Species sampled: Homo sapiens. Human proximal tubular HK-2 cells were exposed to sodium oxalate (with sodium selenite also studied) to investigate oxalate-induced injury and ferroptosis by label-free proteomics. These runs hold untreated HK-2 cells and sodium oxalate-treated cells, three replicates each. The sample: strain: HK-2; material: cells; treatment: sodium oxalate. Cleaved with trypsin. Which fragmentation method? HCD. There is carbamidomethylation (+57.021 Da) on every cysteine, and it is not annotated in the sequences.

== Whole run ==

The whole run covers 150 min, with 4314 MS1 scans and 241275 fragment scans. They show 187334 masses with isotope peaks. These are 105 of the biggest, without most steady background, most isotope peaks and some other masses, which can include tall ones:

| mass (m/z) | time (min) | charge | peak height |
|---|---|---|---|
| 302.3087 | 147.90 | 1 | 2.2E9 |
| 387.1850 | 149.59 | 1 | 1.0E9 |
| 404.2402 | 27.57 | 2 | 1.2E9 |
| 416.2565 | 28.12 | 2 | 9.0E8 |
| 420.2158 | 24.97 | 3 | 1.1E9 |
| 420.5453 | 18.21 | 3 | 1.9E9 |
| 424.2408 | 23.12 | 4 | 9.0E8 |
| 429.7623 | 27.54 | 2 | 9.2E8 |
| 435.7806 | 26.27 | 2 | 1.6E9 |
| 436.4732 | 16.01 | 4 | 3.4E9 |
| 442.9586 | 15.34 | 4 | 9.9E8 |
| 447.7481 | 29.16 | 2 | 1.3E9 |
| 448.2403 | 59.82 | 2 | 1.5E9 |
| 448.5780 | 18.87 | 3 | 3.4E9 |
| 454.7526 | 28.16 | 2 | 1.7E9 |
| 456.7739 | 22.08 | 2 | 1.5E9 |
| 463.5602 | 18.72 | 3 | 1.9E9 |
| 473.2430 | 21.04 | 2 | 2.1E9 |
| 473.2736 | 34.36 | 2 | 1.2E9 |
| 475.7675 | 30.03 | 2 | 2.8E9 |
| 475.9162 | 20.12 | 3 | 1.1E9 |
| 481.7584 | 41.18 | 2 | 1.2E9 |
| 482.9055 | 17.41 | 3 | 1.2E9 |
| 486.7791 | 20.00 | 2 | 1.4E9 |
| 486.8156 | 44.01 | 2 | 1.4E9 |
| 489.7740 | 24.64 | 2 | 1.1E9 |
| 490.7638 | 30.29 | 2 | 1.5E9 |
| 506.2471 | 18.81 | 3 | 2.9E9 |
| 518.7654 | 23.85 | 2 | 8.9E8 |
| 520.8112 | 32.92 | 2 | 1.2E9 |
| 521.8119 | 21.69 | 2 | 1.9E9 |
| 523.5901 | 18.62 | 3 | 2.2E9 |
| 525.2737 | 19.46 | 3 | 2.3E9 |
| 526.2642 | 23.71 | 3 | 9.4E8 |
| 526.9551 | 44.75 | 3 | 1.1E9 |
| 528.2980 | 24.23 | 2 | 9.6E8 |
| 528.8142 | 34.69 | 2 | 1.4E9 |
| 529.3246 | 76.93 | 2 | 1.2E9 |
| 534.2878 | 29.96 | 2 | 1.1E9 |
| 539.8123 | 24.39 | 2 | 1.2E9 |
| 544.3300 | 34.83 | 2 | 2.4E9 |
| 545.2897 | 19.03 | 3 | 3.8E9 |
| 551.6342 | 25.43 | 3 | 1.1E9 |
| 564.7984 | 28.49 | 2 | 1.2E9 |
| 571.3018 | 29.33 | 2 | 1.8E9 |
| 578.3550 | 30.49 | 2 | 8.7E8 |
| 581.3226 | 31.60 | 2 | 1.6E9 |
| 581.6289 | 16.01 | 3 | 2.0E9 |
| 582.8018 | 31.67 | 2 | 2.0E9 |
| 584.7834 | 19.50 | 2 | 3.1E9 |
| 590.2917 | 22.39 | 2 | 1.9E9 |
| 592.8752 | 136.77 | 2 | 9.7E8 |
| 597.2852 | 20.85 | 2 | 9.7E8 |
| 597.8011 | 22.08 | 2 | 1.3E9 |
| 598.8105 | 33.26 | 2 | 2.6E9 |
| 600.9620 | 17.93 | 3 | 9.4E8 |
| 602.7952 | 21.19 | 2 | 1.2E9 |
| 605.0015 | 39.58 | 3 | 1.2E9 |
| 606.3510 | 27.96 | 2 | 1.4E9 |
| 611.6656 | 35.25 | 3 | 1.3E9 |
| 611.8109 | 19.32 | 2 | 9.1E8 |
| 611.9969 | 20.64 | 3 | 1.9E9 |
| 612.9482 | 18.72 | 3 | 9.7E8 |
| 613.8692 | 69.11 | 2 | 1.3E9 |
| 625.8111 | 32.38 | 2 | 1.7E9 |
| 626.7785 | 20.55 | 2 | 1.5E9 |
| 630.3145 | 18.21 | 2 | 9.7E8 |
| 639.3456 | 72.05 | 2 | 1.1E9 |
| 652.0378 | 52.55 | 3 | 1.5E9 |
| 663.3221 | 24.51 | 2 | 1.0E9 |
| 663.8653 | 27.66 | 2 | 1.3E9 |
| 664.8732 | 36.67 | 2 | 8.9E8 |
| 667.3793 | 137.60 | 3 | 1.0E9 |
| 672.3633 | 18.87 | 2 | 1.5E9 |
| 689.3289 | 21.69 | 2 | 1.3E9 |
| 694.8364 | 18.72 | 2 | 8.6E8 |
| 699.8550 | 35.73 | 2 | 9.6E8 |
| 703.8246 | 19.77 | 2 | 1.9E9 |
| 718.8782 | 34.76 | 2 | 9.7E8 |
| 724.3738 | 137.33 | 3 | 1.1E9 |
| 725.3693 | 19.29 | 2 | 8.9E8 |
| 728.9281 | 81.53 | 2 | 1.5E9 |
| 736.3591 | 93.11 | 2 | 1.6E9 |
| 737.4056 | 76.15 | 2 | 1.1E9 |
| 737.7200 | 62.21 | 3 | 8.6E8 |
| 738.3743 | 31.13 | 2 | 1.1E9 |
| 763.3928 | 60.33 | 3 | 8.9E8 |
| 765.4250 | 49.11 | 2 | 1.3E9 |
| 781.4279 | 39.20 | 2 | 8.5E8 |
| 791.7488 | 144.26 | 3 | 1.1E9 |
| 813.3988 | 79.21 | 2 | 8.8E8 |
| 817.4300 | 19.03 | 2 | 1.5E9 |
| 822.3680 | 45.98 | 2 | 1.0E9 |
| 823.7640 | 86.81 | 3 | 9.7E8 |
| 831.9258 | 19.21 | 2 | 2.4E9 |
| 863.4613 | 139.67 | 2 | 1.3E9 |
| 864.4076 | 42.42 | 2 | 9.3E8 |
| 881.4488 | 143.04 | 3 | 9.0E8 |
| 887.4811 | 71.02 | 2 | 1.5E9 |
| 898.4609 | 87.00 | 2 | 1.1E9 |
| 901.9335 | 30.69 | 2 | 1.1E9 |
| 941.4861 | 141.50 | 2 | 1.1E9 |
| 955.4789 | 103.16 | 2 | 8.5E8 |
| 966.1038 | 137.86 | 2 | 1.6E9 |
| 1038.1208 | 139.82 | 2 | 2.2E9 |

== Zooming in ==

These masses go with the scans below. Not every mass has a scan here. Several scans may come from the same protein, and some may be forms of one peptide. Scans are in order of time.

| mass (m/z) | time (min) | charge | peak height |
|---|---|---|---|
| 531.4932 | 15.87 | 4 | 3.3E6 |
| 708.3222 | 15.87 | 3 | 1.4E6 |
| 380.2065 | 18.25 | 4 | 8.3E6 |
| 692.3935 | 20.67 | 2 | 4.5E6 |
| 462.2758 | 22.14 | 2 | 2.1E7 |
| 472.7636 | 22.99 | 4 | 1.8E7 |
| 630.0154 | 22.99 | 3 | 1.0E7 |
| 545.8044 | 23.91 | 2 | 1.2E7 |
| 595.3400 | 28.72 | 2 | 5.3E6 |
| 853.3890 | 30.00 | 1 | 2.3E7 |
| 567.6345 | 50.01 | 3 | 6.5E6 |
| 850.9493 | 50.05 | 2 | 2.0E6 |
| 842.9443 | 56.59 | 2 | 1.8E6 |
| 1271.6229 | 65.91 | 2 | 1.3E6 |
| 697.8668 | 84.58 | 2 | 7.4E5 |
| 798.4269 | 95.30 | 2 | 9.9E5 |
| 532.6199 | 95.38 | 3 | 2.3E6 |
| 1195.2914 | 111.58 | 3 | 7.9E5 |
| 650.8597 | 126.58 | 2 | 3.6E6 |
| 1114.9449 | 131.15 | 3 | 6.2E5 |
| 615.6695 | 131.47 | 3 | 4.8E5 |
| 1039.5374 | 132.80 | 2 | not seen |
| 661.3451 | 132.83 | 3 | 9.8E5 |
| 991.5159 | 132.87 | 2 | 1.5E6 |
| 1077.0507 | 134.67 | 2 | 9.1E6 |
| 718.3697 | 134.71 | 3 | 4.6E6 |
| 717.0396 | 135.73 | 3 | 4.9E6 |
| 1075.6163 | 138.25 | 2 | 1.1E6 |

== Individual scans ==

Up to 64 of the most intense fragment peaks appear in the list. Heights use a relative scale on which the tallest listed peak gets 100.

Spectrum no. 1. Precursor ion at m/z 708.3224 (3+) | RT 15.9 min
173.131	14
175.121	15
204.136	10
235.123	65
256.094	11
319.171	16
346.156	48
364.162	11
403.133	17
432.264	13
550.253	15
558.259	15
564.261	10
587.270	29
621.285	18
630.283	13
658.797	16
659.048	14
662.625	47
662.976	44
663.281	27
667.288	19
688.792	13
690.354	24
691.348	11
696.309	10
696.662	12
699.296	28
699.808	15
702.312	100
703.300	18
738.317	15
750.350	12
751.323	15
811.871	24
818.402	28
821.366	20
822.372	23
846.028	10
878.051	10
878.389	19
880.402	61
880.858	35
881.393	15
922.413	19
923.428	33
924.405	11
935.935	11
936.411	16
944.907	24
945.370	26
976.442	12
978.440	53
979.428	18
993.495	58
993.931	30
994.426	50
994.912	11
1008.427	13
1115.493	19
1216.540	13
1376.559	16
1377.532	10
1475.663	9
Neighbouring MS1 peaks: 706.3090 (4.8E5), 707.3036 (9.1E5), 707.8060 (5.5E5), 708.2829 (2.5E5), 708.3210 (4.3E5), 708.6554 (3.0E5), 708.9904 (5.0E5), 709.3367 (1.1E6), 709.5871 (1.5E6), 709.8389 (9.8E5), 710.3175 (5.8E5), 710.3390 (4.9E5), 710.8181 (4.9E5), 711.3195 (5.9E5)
Top candidate: HPEHFVCTHCQEEIGSR
Probability correct: 99%
Source protein: Paxillin (PXN, P49023)
Labelled peaks:
m/z 175.121: y_1+
m/z 235.123: b_2+
m/z 319.171: y_3+
m/z 346.156: b_3-H2O+
m/z 364.162: b_3+
m/z 432.264: y_4+
m/z 558.259: y_9++
m/z 630.283: b_5-H2O+
m/z 662.625: y_16+++
m/z 688.792: y_11++
m/z 690.354: y_6+
m/z 702.312: prec-H2O+++
m/z 738.317: y_12++
m/z 811.871: y_13++
m/z 818.402: y_7+
m/z 880.402: y_14++
m/z 936.411: y_15-NH3++
m/z 944.907: y_15++
m/z 978.440: y_8+
m/z 1008.427: b_8+
m/z 1115.493: y_9+
m/z 1216.540: y_10+
m/z 1376.559: y_11+
m/z 1475.663: y_12+

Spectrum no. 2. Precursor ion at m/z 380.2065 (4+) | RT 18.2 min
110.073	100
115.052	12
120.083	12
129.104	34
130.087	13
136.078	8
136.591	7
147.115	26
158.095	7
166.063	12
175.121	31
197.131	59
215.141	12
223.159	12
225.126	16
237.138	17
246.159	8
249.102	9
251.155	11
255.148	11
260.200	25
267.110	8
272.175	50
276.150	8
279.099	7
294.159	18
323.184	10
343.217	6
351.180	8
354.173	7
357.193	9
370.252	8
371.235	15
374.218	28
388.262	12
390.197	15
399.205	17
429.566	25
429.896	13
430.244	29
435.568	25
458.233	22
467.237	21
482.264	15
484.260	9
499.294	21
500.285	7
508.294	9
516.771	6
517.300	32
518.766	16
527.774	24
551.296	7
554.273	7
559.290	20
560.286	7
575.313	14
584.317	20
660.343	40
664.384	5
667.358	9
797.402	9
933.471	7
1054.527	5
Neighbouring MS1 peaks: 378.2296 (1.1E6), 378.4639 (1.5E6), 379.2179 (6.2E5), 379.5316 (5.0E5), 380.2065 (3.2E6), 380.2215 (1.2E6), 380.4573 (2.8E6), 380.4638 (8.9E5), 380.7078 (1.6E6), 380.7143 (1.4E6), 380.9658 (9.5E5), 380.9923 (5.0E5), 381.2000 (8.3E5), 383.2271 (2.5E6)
Top candidate: GGVHISGLHTESAPR
Probability correct: 99%
Source protein: Fatty acid synthase (FASN, P49327)
Labelled peaks:
m/z 110.073: imm. H
m/z 115.052: b_2+
m/z 136.591: y_2++
m/z 158.095: y_1-NH3+
m/z 175.121: y_1+
m/z 223.159: internal HI-CO
m/z 237.138: internal VH
m/z 251.155: internal HI
m/z 255.148: y_2-NH3+
m/z 272.175: y_2+
m/z 276.150: b_6++
m/z 294.159: internal GVH
m/z 323.184: a_4+
m/z 343.217: y_3+
m/z 351.180: b_4+
m/z 371.235: internal ISGL
m/z 390.197: y_7-H2O++
m/z 399.205: y_7++
m/z 430.244: y_4+
m/z 435.568: y_12+++
m/z 484.260: y_9++
m/z 518.766: y_10-H2O++
m/z 527.774: y_10++
m/z 551.296: b_6+
m/z 559.290: y_5+
m/z 575.313: y_11-H2O++
m/z 584.317: y_11++
m/z 660.343: y_6+
m/z 797.402: y_7+
m/z 1054.527: y_10+

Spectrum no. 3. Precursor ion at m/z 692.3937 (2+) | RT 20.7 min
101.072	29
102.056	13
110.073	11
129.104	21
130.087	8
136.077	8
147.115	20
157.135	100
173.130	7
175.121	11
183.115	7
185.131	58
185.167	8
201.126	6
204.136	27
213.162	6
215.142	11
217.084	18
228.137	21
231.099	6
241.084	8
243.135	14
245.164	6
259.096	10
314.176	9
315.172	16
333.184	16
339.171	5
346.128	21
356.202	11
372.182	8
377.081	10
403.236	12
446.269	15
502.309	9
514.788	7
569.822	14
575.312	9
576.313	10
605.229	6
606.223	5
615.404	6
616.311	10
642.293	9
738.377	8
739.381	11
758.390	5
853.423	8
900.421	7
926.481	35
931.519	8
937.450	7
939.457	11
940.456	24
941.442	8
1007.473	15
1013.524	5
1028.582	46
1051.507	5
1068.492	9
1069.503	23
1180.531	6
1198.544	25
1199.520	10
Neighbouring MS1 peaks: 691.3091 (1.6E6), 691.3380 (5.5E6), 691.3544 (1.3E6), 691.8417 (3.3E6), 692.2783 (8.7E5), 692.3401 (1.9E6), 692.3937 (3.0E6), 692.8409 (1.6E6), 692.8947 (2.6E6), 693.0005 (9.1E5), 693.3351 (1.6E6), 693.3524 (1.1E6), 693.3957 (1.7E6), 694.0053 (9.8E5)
Top candidate: LNQPSTQIVANAK
Probability correct: 90%
Source protein: Perilipin-2 (PLIN2, Q99541)
Labelled peaks:
m/z 101.072: imm. Q
m/z 129.104: y_1-H2O+
m/z 130.087: y_1-NH3+
m/z 147.115: y_1+
m/z 201.126: y_2-NH3+
m/z 228.137: b_2+
m/z 315.172: y_3-NH3+
m/z 339.171: b_3-NH3+
m/z 356.202: b_3+
m/z 403.236: y_4+
m/z 502.309: y_5+
m/z 514.788: y_10++
m/z 569.822: y_11-H2O++
m/z 931.519: y_9+
m/z 1028.582: y_10+

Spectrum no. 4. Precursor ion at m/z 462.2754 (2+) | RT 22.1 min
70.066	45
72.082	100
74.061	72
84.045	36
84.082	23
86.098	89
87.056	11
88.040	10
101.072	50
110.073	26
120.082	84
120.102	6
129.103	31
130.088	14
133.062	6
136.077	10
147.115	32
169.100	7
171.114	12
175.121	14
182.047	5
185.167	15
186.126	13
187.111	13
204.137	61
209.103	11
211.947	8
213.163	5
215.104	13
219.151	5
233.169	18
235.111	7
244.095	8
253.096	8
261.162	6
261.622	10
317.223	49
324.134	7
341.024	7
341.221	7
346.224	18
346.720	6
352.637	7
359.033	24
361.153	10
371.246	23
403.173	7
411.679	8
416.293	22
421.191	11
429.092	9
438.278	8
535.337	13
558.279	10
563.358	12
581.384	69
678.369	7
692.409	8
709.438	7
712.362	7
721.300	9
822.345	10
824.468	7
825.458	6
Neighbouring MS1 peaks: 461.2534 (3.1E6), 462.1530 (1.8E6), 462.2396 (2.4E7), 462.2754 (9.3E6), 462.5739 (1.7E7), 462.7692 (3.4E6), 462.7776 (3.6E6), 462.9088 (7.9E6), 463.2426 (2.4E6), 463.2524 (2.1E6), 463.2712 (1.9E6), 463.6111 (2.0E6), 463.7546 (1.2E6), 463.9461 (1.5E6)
Top candidate: VDQPLPVR
Probability correct: 80%
Source protein: Fatty acid synthase (FASN, P49327), if the peptide is right
Labelled peaks:
m/z 70.066: imm. P
m/z 72.082: imm. V
m/z 84.045: imm. Q-NH3
m/z 86.098: imm. L/I
m/z 88.040: imm. D
m/z 101.072: imm. Q
m/z 175.121: y_1+
m/z 187.111: a_2+
m/z 215.104: b_2+
m/z 371.246: y_3+
m/z 581.384: y_5+
m/z 692.409: y_6-NH3+
m/z 709.438: y_6+
m/z 824.468: y_7+

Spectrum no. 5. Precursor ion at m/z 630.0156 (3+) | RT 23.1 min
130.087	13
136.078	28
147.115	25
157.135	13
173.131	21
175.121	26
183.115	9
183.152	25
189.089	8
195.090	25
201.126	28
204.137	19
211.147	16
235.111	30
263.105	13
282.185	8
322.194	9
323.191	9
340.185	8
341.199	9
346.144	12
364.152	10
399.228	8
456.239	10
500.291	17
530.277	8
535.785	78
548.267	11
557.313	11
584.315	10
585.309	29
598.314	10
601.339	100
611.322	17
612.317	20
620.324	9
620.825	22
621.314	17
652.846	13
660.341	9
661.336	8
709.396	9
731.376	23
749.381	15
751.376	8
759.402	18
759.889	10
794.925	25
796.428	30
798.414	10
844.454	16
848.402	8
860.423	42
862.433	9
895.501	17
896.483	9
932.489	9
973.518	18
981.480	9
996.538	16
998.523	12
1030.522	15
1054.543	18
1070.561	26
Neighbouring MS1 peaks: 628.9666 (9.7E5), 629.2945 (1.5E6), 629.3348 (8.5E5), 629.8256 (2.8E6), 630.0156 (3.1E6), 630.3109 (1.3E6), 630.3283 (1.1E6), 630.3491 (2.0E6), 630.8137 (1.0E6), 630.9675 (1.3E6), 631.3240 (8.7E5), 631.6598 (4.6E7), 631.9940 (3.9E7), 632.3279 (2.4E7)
Relative to scan 2, the neutral mass is about 370.23 Da heavier. The peaks in common include scan 2's y_1+, y_6+, y_10+ and y_11++.
Top candidate: VTVAGGVHISGLHTESAPR
Probability correct: 90%
Source protein: Fatty acid synthase (FASN, P49327)
Labelled peaks:
m/z 173.131: a_2+
m/z 175.121: y_1+
m/z 183.115: b_2-H2O+
m/z 201.126: b_2+
m/z 282.185: b_3-H2O+
m/z 584.315: y_11++
m/z 652.846: y_12++
m/z 660.341: y_6+
m/z 759.402: y_15++
m/z 794.925: y_16++
m/z 844.454: y_17++
m/z 1054.543: y_10+

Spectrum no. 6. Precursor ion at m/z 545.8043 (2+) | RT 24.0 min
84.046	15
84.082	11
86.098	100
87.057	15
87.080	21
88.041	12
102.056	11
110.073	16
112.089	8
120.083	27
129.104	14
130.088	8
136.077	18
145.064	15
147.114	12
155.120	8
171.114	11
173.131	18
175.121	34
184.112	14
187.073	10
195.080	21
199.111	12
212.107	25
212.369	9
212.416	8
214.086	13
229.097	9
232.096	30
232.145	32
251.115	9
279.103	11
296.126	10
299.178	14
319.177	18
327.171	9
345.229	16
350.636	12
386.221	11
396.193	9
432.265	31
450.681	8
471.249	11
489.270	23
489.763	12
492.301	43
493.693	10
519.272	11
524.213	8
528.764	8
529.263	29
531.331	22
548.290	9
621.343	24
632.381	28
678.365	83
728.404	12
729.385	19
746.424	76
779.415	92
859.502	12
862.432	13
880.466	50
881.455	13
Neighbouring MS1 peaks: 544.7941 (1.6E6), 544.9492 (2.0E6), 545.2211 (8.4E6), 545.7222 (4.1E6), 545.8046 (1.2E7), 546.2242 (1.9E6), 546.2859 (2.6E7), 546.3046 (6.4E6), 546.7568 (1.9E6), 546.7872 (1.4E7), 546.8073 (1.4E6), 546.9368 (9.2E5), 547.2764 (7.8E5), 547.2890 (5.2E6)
Top candidate: SGSINTVLGSR
Probability correct: 99%
Source protein: Perilipin-2 (PLIN2, Q99541)
Labelled peaks:
m/z 86.098: imm. L/I
m/z 87.057: imm. N
m/z 112.089: imm. R-NH3
m/z 145.064: b_2+
m/z 175.121: y_1+
m/z 214.086: b_3-H2O+
m/z 232.096: b_3+
m/z 319.177: y_3+
m/z 327.171: b_4-H2O+
m/z 432.265: y_4+
m/z 531.331: y_5+
m/z 632.381: y_6+
m/z 746.424: y_7+
m/z 859.502: y_8+

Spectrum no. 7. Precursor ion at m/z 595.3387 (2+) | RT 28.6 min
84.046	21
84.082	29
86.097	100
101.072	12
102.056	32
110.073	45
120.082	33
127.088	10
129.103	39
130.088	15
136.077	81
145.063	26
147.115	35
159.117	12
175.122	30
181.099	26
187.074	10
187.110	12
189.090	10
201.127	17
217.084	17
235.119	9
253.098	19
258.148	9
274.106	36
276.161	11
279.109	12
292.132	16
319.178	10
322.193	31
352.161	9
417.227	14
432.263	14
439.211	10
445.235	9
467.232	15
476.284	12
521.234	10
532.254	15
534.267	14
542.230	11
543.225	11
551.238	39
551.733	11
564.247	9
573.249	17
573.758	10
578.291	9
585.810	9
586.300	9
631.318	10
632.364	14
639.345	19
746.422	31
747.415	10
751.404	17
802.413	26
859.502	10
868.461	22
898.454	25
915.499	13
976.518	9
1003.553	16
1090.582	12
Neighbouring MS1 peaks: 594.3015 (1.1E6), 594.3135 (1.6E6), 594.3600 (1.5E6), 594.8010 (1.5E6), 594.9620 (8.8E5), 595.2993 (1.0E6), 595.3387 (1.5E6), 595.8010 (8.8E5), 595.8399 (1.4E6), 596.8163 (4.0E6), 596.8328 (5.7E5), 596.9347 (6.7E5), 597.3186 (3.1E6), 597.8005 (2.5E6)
Against scan 6, this peptide measures about 99.07 Da heavier. The peaks in common include scan 6's y_1+, y_3+, y_4+, y_7+ and y_8+.
Top candidate: VSGSINTVLGSR
Probability correct: 90%
Source protein: Perilipin-2 (PLIN2, Q99541)
Labelled peaks:
m/z 86.097: imm. L/I
m/z 159.117: a_2+
m/z 175.122: y_1+
m/z 187.110: b_2+
m/z 319.178: y_3+
m/z 432.263: y_4+
m/z 632.364: y_6+
m/z 746.422: y_7+
m/z 859.502: y_8+
m/z 1003.553: y_10+
m/z 1090.582: y_11+

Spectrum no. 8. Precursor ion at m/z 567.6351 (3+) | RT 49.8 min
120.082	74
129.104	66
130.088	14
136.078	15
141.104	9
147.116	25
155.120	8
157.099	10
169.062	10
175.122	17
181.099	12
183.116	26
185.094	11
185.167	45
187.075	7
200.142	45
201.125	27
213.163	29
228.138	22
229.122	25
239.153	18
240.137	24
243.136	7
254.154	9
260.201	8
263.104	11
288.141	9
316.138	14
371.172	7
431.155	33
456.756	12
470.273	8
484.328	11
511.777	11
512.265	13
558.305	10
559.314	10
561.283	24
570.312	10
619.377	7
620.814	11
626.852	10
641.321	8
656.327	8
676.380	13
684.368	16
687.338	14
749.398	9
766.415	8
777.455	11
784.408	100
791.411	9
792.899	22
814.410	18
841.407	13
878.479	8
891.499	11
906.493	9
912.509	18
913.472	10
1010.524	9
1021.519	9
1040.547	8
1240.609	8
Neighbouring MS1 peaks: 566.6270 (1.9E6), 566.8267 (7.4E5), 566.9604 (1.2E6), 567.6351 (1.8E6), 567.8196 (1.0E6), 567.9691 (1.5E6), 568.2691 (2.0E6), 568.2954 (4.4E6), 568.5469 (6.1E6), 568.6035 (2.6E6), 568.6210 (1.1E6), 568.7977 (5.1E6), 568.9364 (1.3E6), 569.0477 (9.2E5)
Top candidate: EGFDLVQKPSYYVR
Probability correct: 99%
Source protein: Perilipin-2 (PLIN2, Q99541)
Labelled peaks:
m/z 120.082: imm. F
m/z 136.078: imm. Y
m/z 169.062: b_2-H2O+
m/z 175.122: y_1+
m/z 187.075: b_2+
m/z 431.155: b_4-H2O+
m/z 456.756: y_7++
m/z 511.777: y_8-H2O++
m/z 512.265: y_8-NH3++
m/z 570.312: y_9++
m/z 626.852: y_10++
m/z 684.368: y_11++
m/z 687.338: y_5+
m/z 749.398: y_12-NH3++
m/z 784.408: y_6+
m/z 912.509: y_7+
m/z 1040.547: y_8+

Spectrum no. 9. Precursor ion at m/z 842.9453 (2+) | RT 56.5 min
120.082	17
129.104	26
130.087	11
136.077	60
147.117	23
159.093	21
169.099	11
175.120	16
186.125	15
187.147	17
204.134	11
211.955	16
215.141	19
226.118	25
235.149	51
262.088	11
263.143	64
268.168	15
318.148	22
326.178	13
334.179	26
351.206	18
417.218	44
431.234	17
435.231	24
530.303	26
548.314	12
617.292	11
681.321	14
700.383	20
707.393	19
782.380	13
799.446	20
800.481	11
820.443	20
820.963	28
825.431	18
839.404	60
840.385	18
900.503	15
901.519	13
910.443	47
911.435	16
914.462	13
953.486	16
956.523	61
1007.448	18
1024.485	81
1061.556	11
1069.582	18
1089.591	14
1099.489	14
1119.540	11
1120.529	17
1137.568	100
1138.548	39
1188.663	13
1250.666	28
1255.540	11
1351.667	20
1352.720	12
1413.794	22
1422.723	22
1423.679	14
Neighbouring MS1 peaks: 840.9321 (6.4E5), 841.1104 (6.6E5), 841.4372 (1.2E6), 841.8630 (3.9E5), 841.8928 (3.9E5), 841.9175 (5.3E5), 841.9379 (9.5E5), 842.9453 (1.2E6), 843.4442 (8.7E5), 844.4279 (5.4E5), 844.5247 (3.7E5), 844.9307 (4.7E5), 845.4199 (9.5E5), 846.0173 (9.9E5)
Top candidate: VYATILNAGTNTDGFK
Probability correct: 99%
Source protein: Fatty acid synthase (FASN, P49327)
Labelled peaks:
m/z 120.082: imm. F
m/z 129.104: y_1-H2O+
m/z 130.087: y_1-NH3+
m/z 136.077: imm. Y
m/z 147.117: y_1+
m/z 187.147: internal TI-CO
m/z 215.141: internal TI
m/z 235.149: a_2+
m/z 263.143: b_2+
m/z 334.179: b_3+
m/z 351.206: y_3+
m/z 417.218: b_4-H2O+
m/z 435.231: b_4+
m/z 530.303: b_5-H2O+
m/z 548.314: b_5+
m/z 681.321: y_6+
m/z 782.380: y_7+
m/z 839.404: y_8+
m/z 910.443: y_9+
m/z 1007.448: y_10-NH3+
m/z 1024.485: y_10+
m/z 1119.540: y_11-H2O+
m/z 1120.529: y_11-NH3+
m/z 1137.568: y_11+
m/z 1250.666: y_12+
m/z 1422.723: y_14+

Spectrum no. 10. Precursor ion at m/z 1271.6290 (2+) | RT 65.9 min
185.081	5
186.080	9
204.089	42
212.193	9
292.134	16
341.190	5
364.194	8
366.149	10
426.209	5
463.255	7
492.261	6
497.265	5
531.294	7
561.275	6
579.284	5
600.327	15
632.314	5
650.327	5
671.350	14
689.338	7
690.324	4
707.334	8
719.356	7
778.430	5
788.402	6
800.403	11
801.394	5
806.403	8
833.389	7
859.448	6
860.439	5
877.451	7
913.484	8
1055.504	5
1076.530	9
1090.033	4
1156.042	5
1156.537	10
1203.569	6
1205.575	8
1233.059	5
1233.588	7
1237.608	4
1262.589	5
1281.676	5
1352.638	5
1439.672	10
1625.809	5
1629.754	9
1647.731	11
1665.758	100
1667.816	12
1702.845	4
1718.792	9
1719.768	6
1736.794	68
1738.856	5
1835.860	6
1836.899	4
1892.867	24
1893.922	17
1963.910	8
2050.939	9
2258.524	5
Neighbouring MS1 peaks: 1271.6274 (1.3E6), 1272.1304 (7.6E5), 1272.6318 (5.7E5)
Top candidate: SLYQSAGVAPESFEYIEAHGTGTK
Probability correct: 99%
Source protein: Fatty acid synthase (FASN, P49327)
Labelled peaks:
m/z 364.194: b_3+
m/z 463.255: y_5+
m/z 561.275: b_5-H2O+
m/z 579.284: b_5+
m/z 632.314: b_6-H2O+
m/z 650.327: b_6+
m/z 671.350: y_7+
m/z 689.338: b_7-H2O+
m/z 707.334: b_7+
m/z 788.402: b_8-H2O+
m/z 800.403: y_8+
m/z 806.403: b_8+
m/z 833.389: y_15++
m/z 859.448: b_9-H2O+
m/z 877.451: b_9+
m/z 913.484: y_9+
m/z 1076.530: y_10+
m/z 1090.033: y_21++
m/z 1205.575: y_11+
m/z 1262.589: prec-H2O++
m/z 1352.638: y_12+
m/z 1439.672: y_13+
m/z 1629.754: b_15+
m/z 1665.758: y_15+
m/z 1718.792: y_16-H2O+
m/z 1719.768: y_16-NH3+
m/z 1736.794: y_16+
m/z 1835.860: y_17+
m/z 1892.867: y_18+
m/z 1963.910: y_19+
m/z 2050.939: y_20+

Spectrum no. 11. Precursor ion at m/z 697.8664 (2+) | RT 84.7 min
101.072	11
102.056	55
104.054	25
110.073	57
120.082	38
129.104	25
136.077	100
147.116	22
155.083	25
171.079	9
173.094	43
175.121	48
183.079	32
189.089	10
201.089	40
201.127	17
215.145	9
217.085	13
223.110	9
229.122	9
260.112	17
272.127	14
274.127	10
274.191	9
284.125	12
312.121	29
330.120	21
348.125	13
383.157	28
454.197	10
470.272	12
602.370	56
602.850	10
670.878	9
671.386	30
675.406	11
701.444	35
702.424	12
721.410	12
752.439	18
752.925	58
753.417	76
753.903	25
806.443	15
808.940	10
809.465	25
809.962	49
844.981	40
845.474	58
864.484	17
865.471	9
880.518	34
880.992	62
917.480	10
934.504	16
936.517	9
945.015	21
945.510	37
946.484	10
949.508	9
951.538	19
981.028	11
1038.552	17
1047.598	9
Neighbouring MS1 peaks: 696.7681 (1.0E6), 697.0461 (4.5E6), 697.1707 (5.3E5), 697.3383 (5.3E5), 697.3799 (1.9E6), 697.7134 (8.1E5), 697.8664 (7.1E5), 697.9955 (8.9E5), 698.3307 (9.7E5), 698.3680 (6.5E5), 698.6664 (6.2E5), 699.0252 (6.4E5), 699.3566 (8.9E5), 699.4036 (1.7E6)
Top candidate: DTMLQMSILGSAK
Probability correct: 85%
Source protein: Fatty acid synthase (FASN, P49327)
Labelled peaks:
m/z 101.072: imm. Q
m/z 104.054: imm. M
m/z 129.104: y_1-H2O+
m/z 147.116: y_1+
m/z 189.089: a_2+
m/z 201.127: y_2-NH3+
m/z 217.085: b_2+
m/z 330.120: b_3-H2O+
m/z 348.125: b_3+
m/z 675.406: y_7+
m/z 806.443: y_8+
m/z 917.480: y_9-NH3+
m/z 934.504: y_9+
m/z 1047.598: y_10+

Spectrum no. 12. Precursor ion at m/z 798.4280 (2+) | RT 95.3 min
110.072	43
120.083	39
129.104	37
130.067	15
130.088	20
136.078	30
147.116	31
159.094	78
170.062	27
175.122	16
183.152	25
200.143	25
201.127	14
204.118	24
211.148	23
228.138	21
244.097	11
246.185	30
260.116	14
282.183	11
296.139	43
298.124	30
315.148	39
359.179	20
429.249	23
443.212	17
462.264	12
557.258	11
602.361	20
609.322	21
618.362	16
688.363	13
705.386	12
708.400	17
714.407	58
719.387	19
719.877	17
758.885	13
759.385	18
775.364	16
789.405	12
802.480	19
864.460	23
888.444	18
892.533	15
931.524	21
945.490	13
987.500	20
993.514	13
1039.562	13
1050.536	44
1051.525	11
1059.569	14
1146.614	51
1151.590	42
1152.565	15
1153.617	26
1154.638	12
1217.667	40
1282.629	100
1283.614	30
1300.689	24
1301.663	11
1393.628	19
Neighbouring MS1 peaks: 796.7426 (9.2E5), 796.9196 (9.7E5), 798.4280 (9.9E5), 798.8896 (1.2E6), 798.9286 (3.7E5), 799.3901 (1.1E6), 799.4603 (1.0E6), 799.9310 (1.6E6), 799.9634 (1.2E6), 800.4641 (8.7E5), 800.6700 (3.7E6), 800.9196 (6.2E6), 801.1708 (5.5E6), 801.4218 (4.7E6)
Top candidate: GTHFNFAIVFTDVK
Probability correct: 99%
Source protein: Histone deacetylase complex subunit SAP18 (SAP18, O00422)
Labelled peaks:
m/z 110.072: imm. H
m/z 120.083: imm. F
m/z 129.104: y_1-H2O+
m/z 130.088: y_1-NH3+
m/z 147.116: y_1+
m/z 246.185: y_2+
m/z 296.139: b_3+
m/z 443.212: b_4+
m/z 462.264: y_4+
m/z 557.258: b_5+
m/z 609.322: y_5+
m/z 708.400: y_6+
m/z 719.387: y_12++
m/z 775.364: b_7+
m/z 789.405: prec-H2O++
m/z 888.444: b_8+
m/z 892.533: y_8+
m/z 987.500: b_9+
m/z 1039.562: y_9+
m/z 1153.617: y_10+
m/z 1300.689: y_11+

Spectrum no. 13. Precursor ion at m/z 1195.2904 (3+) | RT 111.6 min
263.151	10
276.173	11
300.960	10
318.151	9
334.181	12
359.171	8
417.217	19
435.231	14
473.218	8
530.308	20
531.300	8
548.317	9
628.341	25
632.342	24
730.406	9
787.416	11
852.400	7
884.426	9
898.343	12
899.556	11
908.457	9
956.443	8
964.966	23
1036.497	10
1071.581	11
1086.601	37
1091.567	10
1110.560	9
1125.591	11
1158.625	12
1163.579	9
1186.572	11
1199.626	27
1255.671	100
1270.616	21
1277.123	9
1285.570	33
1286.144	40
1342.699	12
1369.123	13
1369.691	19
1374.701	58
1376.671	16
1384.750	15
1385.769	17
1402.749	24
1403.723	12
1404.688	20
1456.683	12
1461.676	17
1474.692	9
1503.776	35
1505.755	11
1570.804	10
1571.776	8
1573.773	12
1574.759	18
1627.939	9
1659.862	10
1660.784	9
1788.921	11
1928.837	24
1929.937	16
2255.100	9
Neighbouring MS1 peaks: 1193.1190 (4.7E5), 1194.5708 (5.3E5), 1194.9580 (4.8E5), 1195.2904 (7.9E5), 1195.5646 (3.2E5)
Compared with scan 9, this peptide measures about 1898.97 Da heavier. The peaks in common include that scan's b_3+, b_4+ and b_5+.
Top candidate: VYATILNAGTNTDGFKEQ(deam)GVTFPSGDIQEQLIR
Probability correct: 75%
Source protein: Fatty acid synthase (FASN, P49327), if the peptide is right
Labelled peaks:
m/z 334.181: b_3+
m/z 417.217: b_4-H2O+
m/z 435.231: b_4+
m/z 530.308: b_5-H2O+
m/z 548.317: b_5+
m/z 628.341: y_11++
m/z 899.556: y_7+
m/z 1071.581: y_9+
m/z 1091.567: b_21++
m/z 1125.591: y_20++
m/z 1158.625: y_10+
m/z 1255.671: y_11+
m/z 1277.123: b_25-NH3++
m/z 1369.691: y_25++
m/z 1384.750: y_12-H2O+
m/z 1402.749: y_12+
m/z 1503.776: y_13+
m/z 1659.862: y_15+
m/z 1788.921: y_16+

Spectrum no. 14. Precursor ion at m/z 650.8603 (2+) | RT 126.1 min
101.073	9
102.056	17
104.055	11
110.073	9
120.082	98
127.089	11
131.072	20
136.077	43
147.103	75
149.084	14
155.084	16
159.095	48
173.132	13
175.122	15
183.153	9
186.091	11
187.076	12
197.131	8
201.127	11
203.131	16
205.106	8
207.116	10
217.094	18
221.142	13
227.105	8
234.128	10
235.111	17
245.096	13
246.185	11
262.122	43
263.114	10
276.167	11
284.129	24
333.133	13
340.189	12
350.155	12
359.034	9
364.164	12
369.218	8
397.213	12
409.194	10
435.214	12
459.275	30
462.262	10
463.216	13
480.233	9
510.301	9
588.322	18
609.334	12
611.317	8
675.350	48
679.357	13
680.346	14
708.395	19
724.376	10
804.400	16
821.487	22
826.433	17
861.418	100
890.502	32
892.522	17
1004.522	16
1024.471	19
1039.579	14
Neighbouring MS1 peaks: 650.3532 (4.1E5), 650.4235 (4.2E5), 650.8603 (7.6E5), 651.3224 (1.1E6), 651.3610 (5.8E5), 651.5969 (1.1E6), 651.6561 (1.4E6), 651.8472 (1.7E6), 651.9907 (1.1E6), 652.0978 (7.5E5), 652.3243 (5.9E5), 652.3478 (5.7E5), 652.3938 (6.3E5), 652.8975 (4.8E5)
Relative to scan 12, the neutral mass is about 295.14 Da lighter. The peaks in common include scan 12's y_2+, y_4+, y_5+, y_6+, y_8+ and y_9+. Moved by the same mass: scan 12's b_5+ to 262.122 (b_2+ here), b_7+ to 480.233 (b_4+ here).
Top candidate: FNFAIVFTDVK
Probability correct: 99%
Source protein: Histone deacetylase complex subunit SAP18 (SAP18, O00422)
Labelled peaks:
m/z 120.082: imm. F
m/z 234.128: a_2+
m/z 245.096: b_2-NH3+
m/z 246.185: y_2+
m/z 262.122: b_2+
m/z 409.194: b_3+
m/z 462.262: y_4+
m/z 480.233: b_4+
m/z 609.334: y_5+
m/z 675.350: b_6-NH3+
m/z 708.395: y_6+
m/z 821.487: y_7+
m/z 892.522: y_8+
m/z 1039.579: y_9+

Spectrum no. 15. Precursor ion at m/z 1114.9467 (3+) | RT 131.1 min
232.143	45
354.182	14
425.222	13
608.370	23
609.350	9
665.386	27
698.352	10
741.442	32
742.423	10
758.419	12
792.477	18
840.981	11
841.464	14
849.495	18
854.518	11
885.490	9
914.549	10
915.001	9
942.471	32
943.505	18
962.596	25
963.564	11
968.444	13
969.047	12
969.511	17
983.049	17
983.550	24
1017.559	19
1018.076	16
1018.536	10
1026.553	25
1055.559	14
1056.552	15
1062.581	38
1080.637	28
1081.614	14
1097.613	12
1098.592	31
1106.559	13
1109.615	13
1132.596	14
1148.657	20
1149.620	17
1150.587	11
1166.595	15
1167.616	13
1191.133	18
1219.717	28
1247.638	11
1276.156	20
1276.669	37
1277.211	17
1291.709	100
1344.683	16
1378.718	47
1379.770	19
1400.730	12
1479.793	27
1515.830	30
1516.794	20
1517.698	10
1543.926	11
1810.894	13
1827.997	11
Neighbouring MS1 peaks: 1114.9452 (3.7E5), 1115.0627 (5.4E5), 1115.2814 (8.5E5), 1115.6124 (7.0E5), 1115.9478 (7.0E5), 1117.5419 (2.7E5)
Top candidate: VLLSLEHGLWAPNLHFHSPNPEIPALLDGR
Probability correct: 90%
Source protein: Fatty acid synthase (FASN, P49327)
Labelled peaks:
m/z 232.143: y_2+
m/z 741.442: y_7+
m/z 758.419: y_14++
m/z 792.477: b_7+
m/z 840.981: b_15++
m/z 849.495: b_8+
m/z 854.518: y_8+
m/z 983.049: b_17++
m/z 983.550: y_9+
m/z 1017.559: b_18-H2O++
m/z 1026.553: b_18++
m/z 1062.581: y_10-H2O+
m/z 1148.657: b_10+
m/z 1191.133: y_21++
m/z 1219.717: b_11+
m/z 1247.638: y_22++
m/z 1276.156: y_23++
m/z 1291.709: y_12+
m/z 1344.683: y_24++
m/z 1378.718: y_13+
m/z 1400.730: y_25-NH3++
m/z 1515.830: y_14+
m/z 1827.997: b_16+

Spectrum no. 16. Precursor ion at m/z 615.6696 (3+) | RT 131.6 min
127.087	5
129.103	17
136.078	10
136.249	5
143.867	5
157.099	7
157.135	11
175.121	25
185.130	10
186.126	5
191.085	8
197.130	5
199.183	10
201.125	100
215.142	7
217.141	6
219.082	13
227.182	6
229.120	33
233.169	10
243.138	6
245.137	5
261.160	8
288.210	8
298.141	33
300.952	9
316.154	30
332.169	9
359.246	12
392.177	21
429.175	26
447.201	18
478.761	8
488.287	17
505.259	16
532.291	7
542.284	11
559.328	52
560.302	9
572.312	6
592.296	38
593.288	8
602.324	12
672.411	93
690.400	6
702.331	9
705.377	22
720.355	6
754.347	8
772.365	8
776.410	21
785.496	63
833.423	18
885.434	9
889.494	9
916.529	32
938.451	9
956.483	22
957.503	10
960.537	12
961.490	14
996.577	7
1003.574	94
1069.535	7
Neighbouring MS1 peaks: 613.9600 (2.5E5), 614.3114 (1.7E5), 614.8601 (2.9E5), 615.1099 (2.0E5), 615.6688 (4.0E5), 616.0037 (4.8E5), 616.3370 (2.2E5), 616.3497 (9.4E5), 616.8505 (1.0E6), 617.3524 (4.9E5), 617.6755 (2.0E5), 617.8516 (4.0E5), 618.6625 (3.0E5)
Top candidate: SGSGGVGQAAIAIALSLGCR
Probability correct: 90%
Source protein: Fatty acid synthase (FASN, P49327)
Labelled peaks:
m/z 175.121: y_1+
m/z 392.177: y_3+
m/z 505.259: y_4+
m/z 592.296: y_5+
m/z 705.377: y_6+
m/z 754.347: b_10-H2O+
m/z 772.365: b_10+
m/z 776.410: y_7+
m/z 885.434: b_11+
m/z 889.494: y_8+
m/z 938.451: b_12-H2O+
m/z 956.483: b_12+
m/z 960.537: y_9+

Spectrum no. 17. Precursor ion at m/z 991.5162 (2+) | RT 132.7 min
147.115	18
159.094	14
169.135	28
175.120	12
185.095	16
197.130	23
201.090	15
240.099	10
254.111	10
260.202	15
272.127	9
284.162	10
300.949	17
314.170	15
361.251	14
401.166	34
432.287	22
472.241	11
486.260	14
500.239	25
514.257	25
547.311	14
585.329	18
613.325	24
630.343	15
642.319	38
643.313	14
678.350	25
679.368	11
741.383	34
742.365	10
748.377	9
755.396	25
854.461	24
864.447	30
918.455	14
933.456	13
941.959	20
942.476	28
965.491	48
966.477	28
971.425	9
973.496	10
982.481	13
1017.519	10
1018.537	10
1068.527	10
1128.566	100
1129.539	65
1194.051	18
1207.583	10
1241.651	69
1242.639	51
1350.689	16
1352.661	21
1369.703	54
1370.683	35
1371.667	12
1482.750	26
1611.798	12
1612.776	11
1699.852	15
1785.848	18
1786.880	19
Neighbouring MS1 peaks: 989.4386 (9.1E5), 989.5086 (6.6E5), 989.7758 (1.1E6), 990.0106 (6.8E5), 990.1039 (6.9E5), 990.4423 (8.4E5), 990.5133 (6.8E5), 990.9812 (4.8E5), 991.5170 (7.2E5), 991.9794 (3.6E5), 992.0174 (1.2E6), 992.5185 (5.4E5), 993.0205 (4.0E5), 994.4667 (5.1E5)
Top candidate: VPSSELQIYTWMDATLK
Probability correct: 99%
Source protein: Histone deacetylase complex subunit SAP18 (SAP18, O00422)
Labelled peaks:
m/z 147.115: y_1+
m/z 159.094: imm. W
m/z 169.135: a_2+
m/z 197.130: b_2+
m/z 260.202: y_2+
m/z 272.127: internal PSS
m/z 284.162: b_3+
m/z 361.251: y_3+
m/z 401.166: internal PSSE
m/z 432.287: y_4+
m/z 472.241: a_5+
m/z 500.239: b_5+
m/z 514.257: internal PSSEL
m/z 547.311: y_5+
m/z 585.329: a_6+
m/z 613.325: b_6+
m/z 678.350: y_6+
m/z 741.383: b_7+
m/z 854.461: b_8+
m/z 864.447: y_7+
m/z 933.456: y_16-NH3++
m/z 941.959: y_16++
m/z 965.491: y_8+
m/z 982.481: prec-H2O++
m/z 1017.519: b_9+
m/z 1128.566: y_9+
m/z 1241.651: y_10+
m/z 1352.661: y_11-NH3+
m/z 1369.703: y_11+
m/z 1482.750: y_12+
m/z 1611.798: y_13+
m/z 1785.848: y_15+

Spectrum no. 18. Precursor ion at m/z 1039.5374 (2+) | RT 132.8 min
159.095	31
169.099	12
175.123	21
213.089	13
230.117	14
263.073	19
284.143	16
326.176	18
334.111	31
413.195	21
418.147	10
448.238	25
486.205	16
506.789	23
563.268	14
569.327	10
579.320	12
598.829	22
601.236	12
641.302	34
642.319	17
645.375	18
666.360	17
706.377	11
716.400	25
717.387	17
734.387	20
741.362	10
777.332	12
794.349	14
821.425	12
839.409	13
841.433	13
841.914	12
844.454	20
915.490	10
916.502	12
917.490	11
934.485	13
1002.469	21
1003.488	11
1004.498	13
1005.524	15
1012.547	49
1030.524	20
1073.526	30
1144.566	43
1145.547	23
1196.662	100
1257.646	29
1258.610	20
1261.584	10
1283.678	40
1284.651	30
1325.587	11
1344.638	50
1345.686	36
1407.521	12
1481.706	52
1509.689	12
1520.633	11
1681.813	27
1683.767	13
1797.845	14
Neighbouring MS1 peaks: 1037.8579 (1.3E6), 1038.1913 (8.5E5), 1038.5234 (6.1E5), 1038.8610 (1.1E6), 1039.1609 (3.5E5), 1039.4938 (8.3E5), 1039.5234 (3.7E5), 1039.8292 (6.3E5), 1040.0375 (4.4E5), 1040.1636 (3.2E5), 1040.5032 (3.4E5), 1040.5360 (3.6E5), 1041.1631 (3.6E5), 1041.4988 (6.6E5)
Top candidate: APLDSIHSLAAYYIDCIR
Probability correct: 99%
Source protein: Fatty acid synthase (FASN, P49327)
Labelled peaks:
m/z 169.099: b_2+
m/z 448.238: y_3+
m/z 563.268: y_4+
m/z 579.320: b_6-H2O+
m/z 734.387: b_7+
m/z 741.362: y_12++
m/z 821.425: b_8+
m/z 839.409: y_6+
m/z 841.433: y_14++
m/z 916.502: b_9-H2O+
m/z 934.485: b_9+
m/z 1002.469: y_7+
m/z 1005.524: b_10+
m/z 1030.524: prec-H2O++
m/z 1073.526: y_8+
m/z 1144.566: y_9+
m/z 1257.646: y_10+
m/z 1344.638: y_11+
m/z 1481.706: y_12+
m/z 1681.813: y_14+

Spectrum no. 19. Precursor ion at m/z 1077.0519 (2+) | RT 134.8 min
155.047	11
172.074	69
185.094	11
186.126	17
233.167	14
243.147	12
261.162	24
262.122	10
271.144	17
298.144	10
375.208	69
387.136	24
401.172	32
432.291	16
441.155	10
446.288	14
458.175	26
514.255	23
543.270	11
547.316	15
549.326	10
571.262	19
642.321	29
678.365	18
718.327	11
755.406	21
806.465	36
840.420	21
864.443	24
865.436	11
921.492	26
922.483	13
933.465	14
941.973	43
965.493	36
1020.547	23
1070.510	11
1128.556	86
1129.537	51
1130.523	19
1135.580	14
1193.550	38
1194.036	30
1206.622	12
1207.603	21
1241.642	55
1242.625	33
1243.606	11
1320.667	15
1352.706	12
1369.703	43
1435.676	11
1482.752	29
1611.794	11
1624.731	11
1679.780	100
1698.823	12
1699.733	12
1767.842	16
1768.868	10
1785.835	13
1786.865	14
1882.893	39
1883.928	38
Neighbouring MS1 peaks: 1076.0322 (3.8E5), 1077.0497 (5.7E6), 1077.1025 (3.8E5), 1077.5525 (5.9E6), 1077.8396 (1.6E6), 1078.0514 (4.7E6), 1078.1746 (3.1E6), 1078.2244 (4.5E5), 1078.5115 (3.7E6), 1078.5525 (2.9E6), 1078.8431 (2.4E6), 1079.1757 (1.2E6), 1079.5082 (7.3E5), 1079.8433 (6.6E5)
Compared with scan 17, the neutral mass is about 171.07 Da heavier. Recurring here: that scan's y_7+, y_8+, y_9+, y_10+, y_11+, y_12+, y_13+ and y_16++.
Top candidate: GNVPSSELQIYTWMDATLK
Probability correct: 99%
Source protein: Histone deacetylase complex subunit SAP18 (SAP18, O00422)
Labelled peaks:
m/z 155.047: b_2-NH3+
m/z 172.074: b_2+
m/z 243.147: a_3+
m/z 271.144: b_3+
m/z 401.172: internal PSSE
m/z 432.291: y_4+
m/z 514.255: internal PSSEL
m/z 547.316: y_5+
m/z 642.321: internal PSSELQ
m/z 678.365: y_6+
m/z 864.443: y_7+
m/z 933.465: y_16-NH3++
m/z 941.973: y_16++
m/z 965.493: y_8+
m/z 1128.556: y_9+
m/z 1241.642: y_10+
m/z 1369.703: y_11+
m/z 1482.752: y_12+
m/z 1611.794: y_13+
m/z 1698.823: y_14+
m/z 1767.842: y_15-H2O+
m/z 1768.868: y_15-NH3+

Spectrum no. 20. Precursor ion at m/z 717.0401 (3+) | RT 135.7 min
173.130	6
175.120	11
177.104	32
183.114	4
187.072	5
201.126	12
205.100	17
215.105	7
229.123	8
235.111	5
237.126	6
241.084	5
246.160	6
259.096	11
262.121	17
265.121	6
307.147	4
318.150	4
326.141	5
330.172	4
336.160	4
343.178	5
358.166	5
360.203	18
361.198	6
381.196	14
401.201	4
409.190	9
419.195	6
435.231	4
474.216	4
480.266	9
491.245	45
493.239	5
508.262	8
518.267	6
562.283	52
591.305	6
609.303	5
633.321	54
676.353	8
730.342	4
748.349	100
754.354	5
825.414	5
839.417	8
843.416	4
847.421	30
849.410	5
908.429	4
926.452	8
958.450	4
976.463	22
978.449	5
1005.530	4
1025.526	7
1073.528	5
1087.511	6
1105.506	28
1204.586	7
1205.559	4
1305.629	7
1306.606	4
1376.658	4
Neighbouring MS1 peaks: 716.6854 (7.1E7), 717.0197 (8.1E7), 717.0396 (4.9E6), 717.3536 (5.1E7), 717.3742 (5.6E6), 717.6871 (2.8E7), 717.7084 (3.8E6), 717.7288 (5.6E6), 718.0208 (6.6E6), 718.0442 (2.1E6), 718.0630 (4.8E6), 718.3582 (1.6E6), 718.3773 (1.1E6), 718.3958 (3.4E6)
Top candidate: AAPLDSIHSLAAYYIDCIR
Probability correct: 90%
Source protein: Fatty acid synthase (FASN, P49327)
Labelled peaks:
m/z 175.120: y_1+
m/z 676.353: y_5+
m/z 839.417: y_6+
m/z 1073.528: y_8+

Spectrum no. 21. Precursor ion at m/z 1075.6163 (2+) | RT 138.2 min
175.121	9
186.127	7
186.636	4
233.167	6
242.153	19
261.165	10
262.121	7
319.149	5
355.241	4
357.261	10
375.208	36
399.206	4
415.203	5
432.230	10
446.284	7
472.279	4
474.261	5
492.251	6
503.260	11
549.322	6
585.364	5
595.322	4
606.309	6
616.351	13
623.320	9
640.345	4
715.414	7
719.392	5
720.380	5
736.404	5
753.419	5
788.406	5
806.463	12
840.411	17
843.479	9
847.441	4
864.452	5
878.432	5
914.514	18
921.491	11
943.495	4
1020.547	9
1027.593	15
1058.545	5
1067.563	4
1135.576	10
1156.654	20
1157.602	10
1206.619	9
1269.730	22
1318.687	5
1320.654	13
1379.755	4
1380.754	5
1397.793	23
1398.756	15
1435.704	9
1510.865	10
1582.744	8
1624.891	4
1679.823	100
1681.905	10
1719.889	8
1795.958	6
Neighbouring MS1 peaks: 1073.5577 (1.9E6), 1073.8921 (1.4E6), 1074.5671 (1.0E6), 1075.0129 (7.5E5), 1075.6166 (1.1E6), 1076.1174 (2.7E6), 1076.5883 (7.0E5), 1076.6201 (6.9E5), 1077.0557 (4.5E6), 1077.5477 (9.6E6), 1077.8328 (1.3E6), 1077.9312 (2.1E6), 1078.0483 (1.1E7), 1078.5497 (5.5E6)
Top candidate: LQLNGNLQLELAQVLAQER
Probability correct: 99%
Source protein: Fatty acid synthase (FASN, P49327)
Labelled peaks:
m/z 175.121: y_1+
m/z 242.153: b_2+
m/z 355.241: b_3+
m/z 415.203: y_3-NH3+
m/z 432.230: y_3+
m/z 503.260: y_4+
m/z 616.351: y_5+
m/z 623.320: b_6-NH3+
m/z 640.345: b_6+
m/z 715.414: y_6+
m/z 736.404: b_7-NH3+
m/z 753.419: b_7+
m/z 843.479: y_7+
m/z 864.452: b_8-NH3+
m/z 914.514: y_8+
m/z 1027.593: y_9+
m/z 1156.654: y_10+
m/z 1269.730: y_11+
m/z 1379.755: y_12-H2O+
m/z 1380.754: y_12-NH3+
m/z 1397.793: y_12+
m/z 1510.865: y_13+
m/z 1624.891: y_14+
m/z 1681.905: y_15+
m/z 1795.958: y_16+

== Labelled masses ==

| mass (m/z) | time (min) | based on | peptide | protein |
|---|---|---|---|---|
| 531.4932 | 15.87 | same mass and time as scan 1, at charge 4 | HPEHFVCTHCQEEIGSR | PXN |
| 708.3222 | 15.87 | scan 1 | HPEHFVCTHCQEEIGSR | PXN |
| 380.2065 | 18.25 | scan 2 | GGVHISGLHTESAPR | FASN |
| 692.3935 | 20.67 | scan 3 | LNQPSTQIVANAK | PLIN2 |
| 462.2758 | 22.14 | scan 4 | VDQPLPVR (uncertain) | FASN, if the peptide is right |
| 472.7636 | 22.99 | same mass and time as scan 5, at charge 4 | VTVAGGVHISGLHTESAPR | FASN |
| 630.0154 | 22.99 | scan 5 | VTVAGGVHISGLHTESAPR | FASN |
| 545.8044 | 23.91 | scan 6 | SGSINTVLGSR | PLIN2 |
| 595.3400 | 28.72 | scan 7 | VSGSINTVLGSR | PLIN2 |
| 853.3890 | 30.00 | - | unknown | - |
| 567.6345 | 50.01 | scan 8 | EGFDLVQKPSYYVR | PLIN2 |
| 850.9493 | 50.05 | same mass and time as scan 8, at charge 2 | EGFDLVQKPSYYVR | PLIN2 |
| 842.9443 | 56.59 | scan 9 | VYATILNAGTNTDGFK | FASN |
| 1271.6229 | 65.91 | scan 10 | SLYQSAGVAPESFEYIEAHGTGTK | FASN |
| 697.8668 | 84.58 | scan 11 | DTMLQMSILGSAK | FASN |
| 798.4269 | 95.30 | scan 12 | GTHFNFAIVFTDVK | SAP18 |
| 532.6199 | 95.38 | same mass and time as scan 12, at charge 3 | GTHFNFAIVFTDVK | SAP18 |
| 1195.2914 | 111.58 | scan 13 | VYATILNAGTNTDGFKEQ(deam)GVTFPSGDIQEQLIR (uncertain) | FASN, if the peptide is right |
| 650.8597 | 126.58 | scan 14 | FNFAIVFTDVK | SAP18 |
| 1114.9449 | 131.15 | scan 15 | VLLSLEHGLWAPNLHFHSPNPEIPALLDGR | FASN |
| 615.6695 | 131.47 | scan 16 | SGSGGVGQAAIAIALSLGCR | FASN |
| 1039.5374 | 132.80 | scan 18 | APLDSIHSLAAYYIDCIR | FASN |
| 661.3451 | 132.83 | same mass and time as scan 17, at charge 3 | VPSSELQIYTWMDATLK | SAP18 |
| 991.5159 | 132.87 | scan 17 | VPSSELQIYTWMDATLK | SAP18 |
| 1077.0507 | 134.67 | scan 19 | GNVPSSELQIYTWMDATLK | SAP18 |
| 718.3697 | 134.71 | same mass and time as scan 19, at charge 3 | GNVPSSELQIYTWMDATLK | SAP18 |
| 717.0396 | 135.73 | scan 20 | AAPLDSIHSLAAYYIDCIR | FASN |
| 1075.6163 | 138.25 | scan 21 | LQLNGNLQLELAQVLAQER | FASN |

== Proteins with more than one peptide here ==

- Scans 2, 5, 9, 10, 11, 15, 16, 18, 20 and 21: 10 peptides of Fatty acid synthase (FASN, P49327). These scans cover residues 242-257, 275-298, 344-373, 1031-1043, 1086-1104, 1188-1206, 1675-1694 and 2276-2294 of its 2511 residues. Scans 4 and 13 may belong here too.
- Scans 3, 6, 7 and 8: 4 peptides of Perilipin-2 (PLIN2, Q99541). These scans cover residues 97-109, 156-167 and 206-219 of its 437 residues.
- Scans 12, 14, 17 and 19: 4 peptides of Histone deacetylase complex subunit SAP18 (SAP18, O00422). These scans cover residues 49-67 and 84-97 of its 153 residues.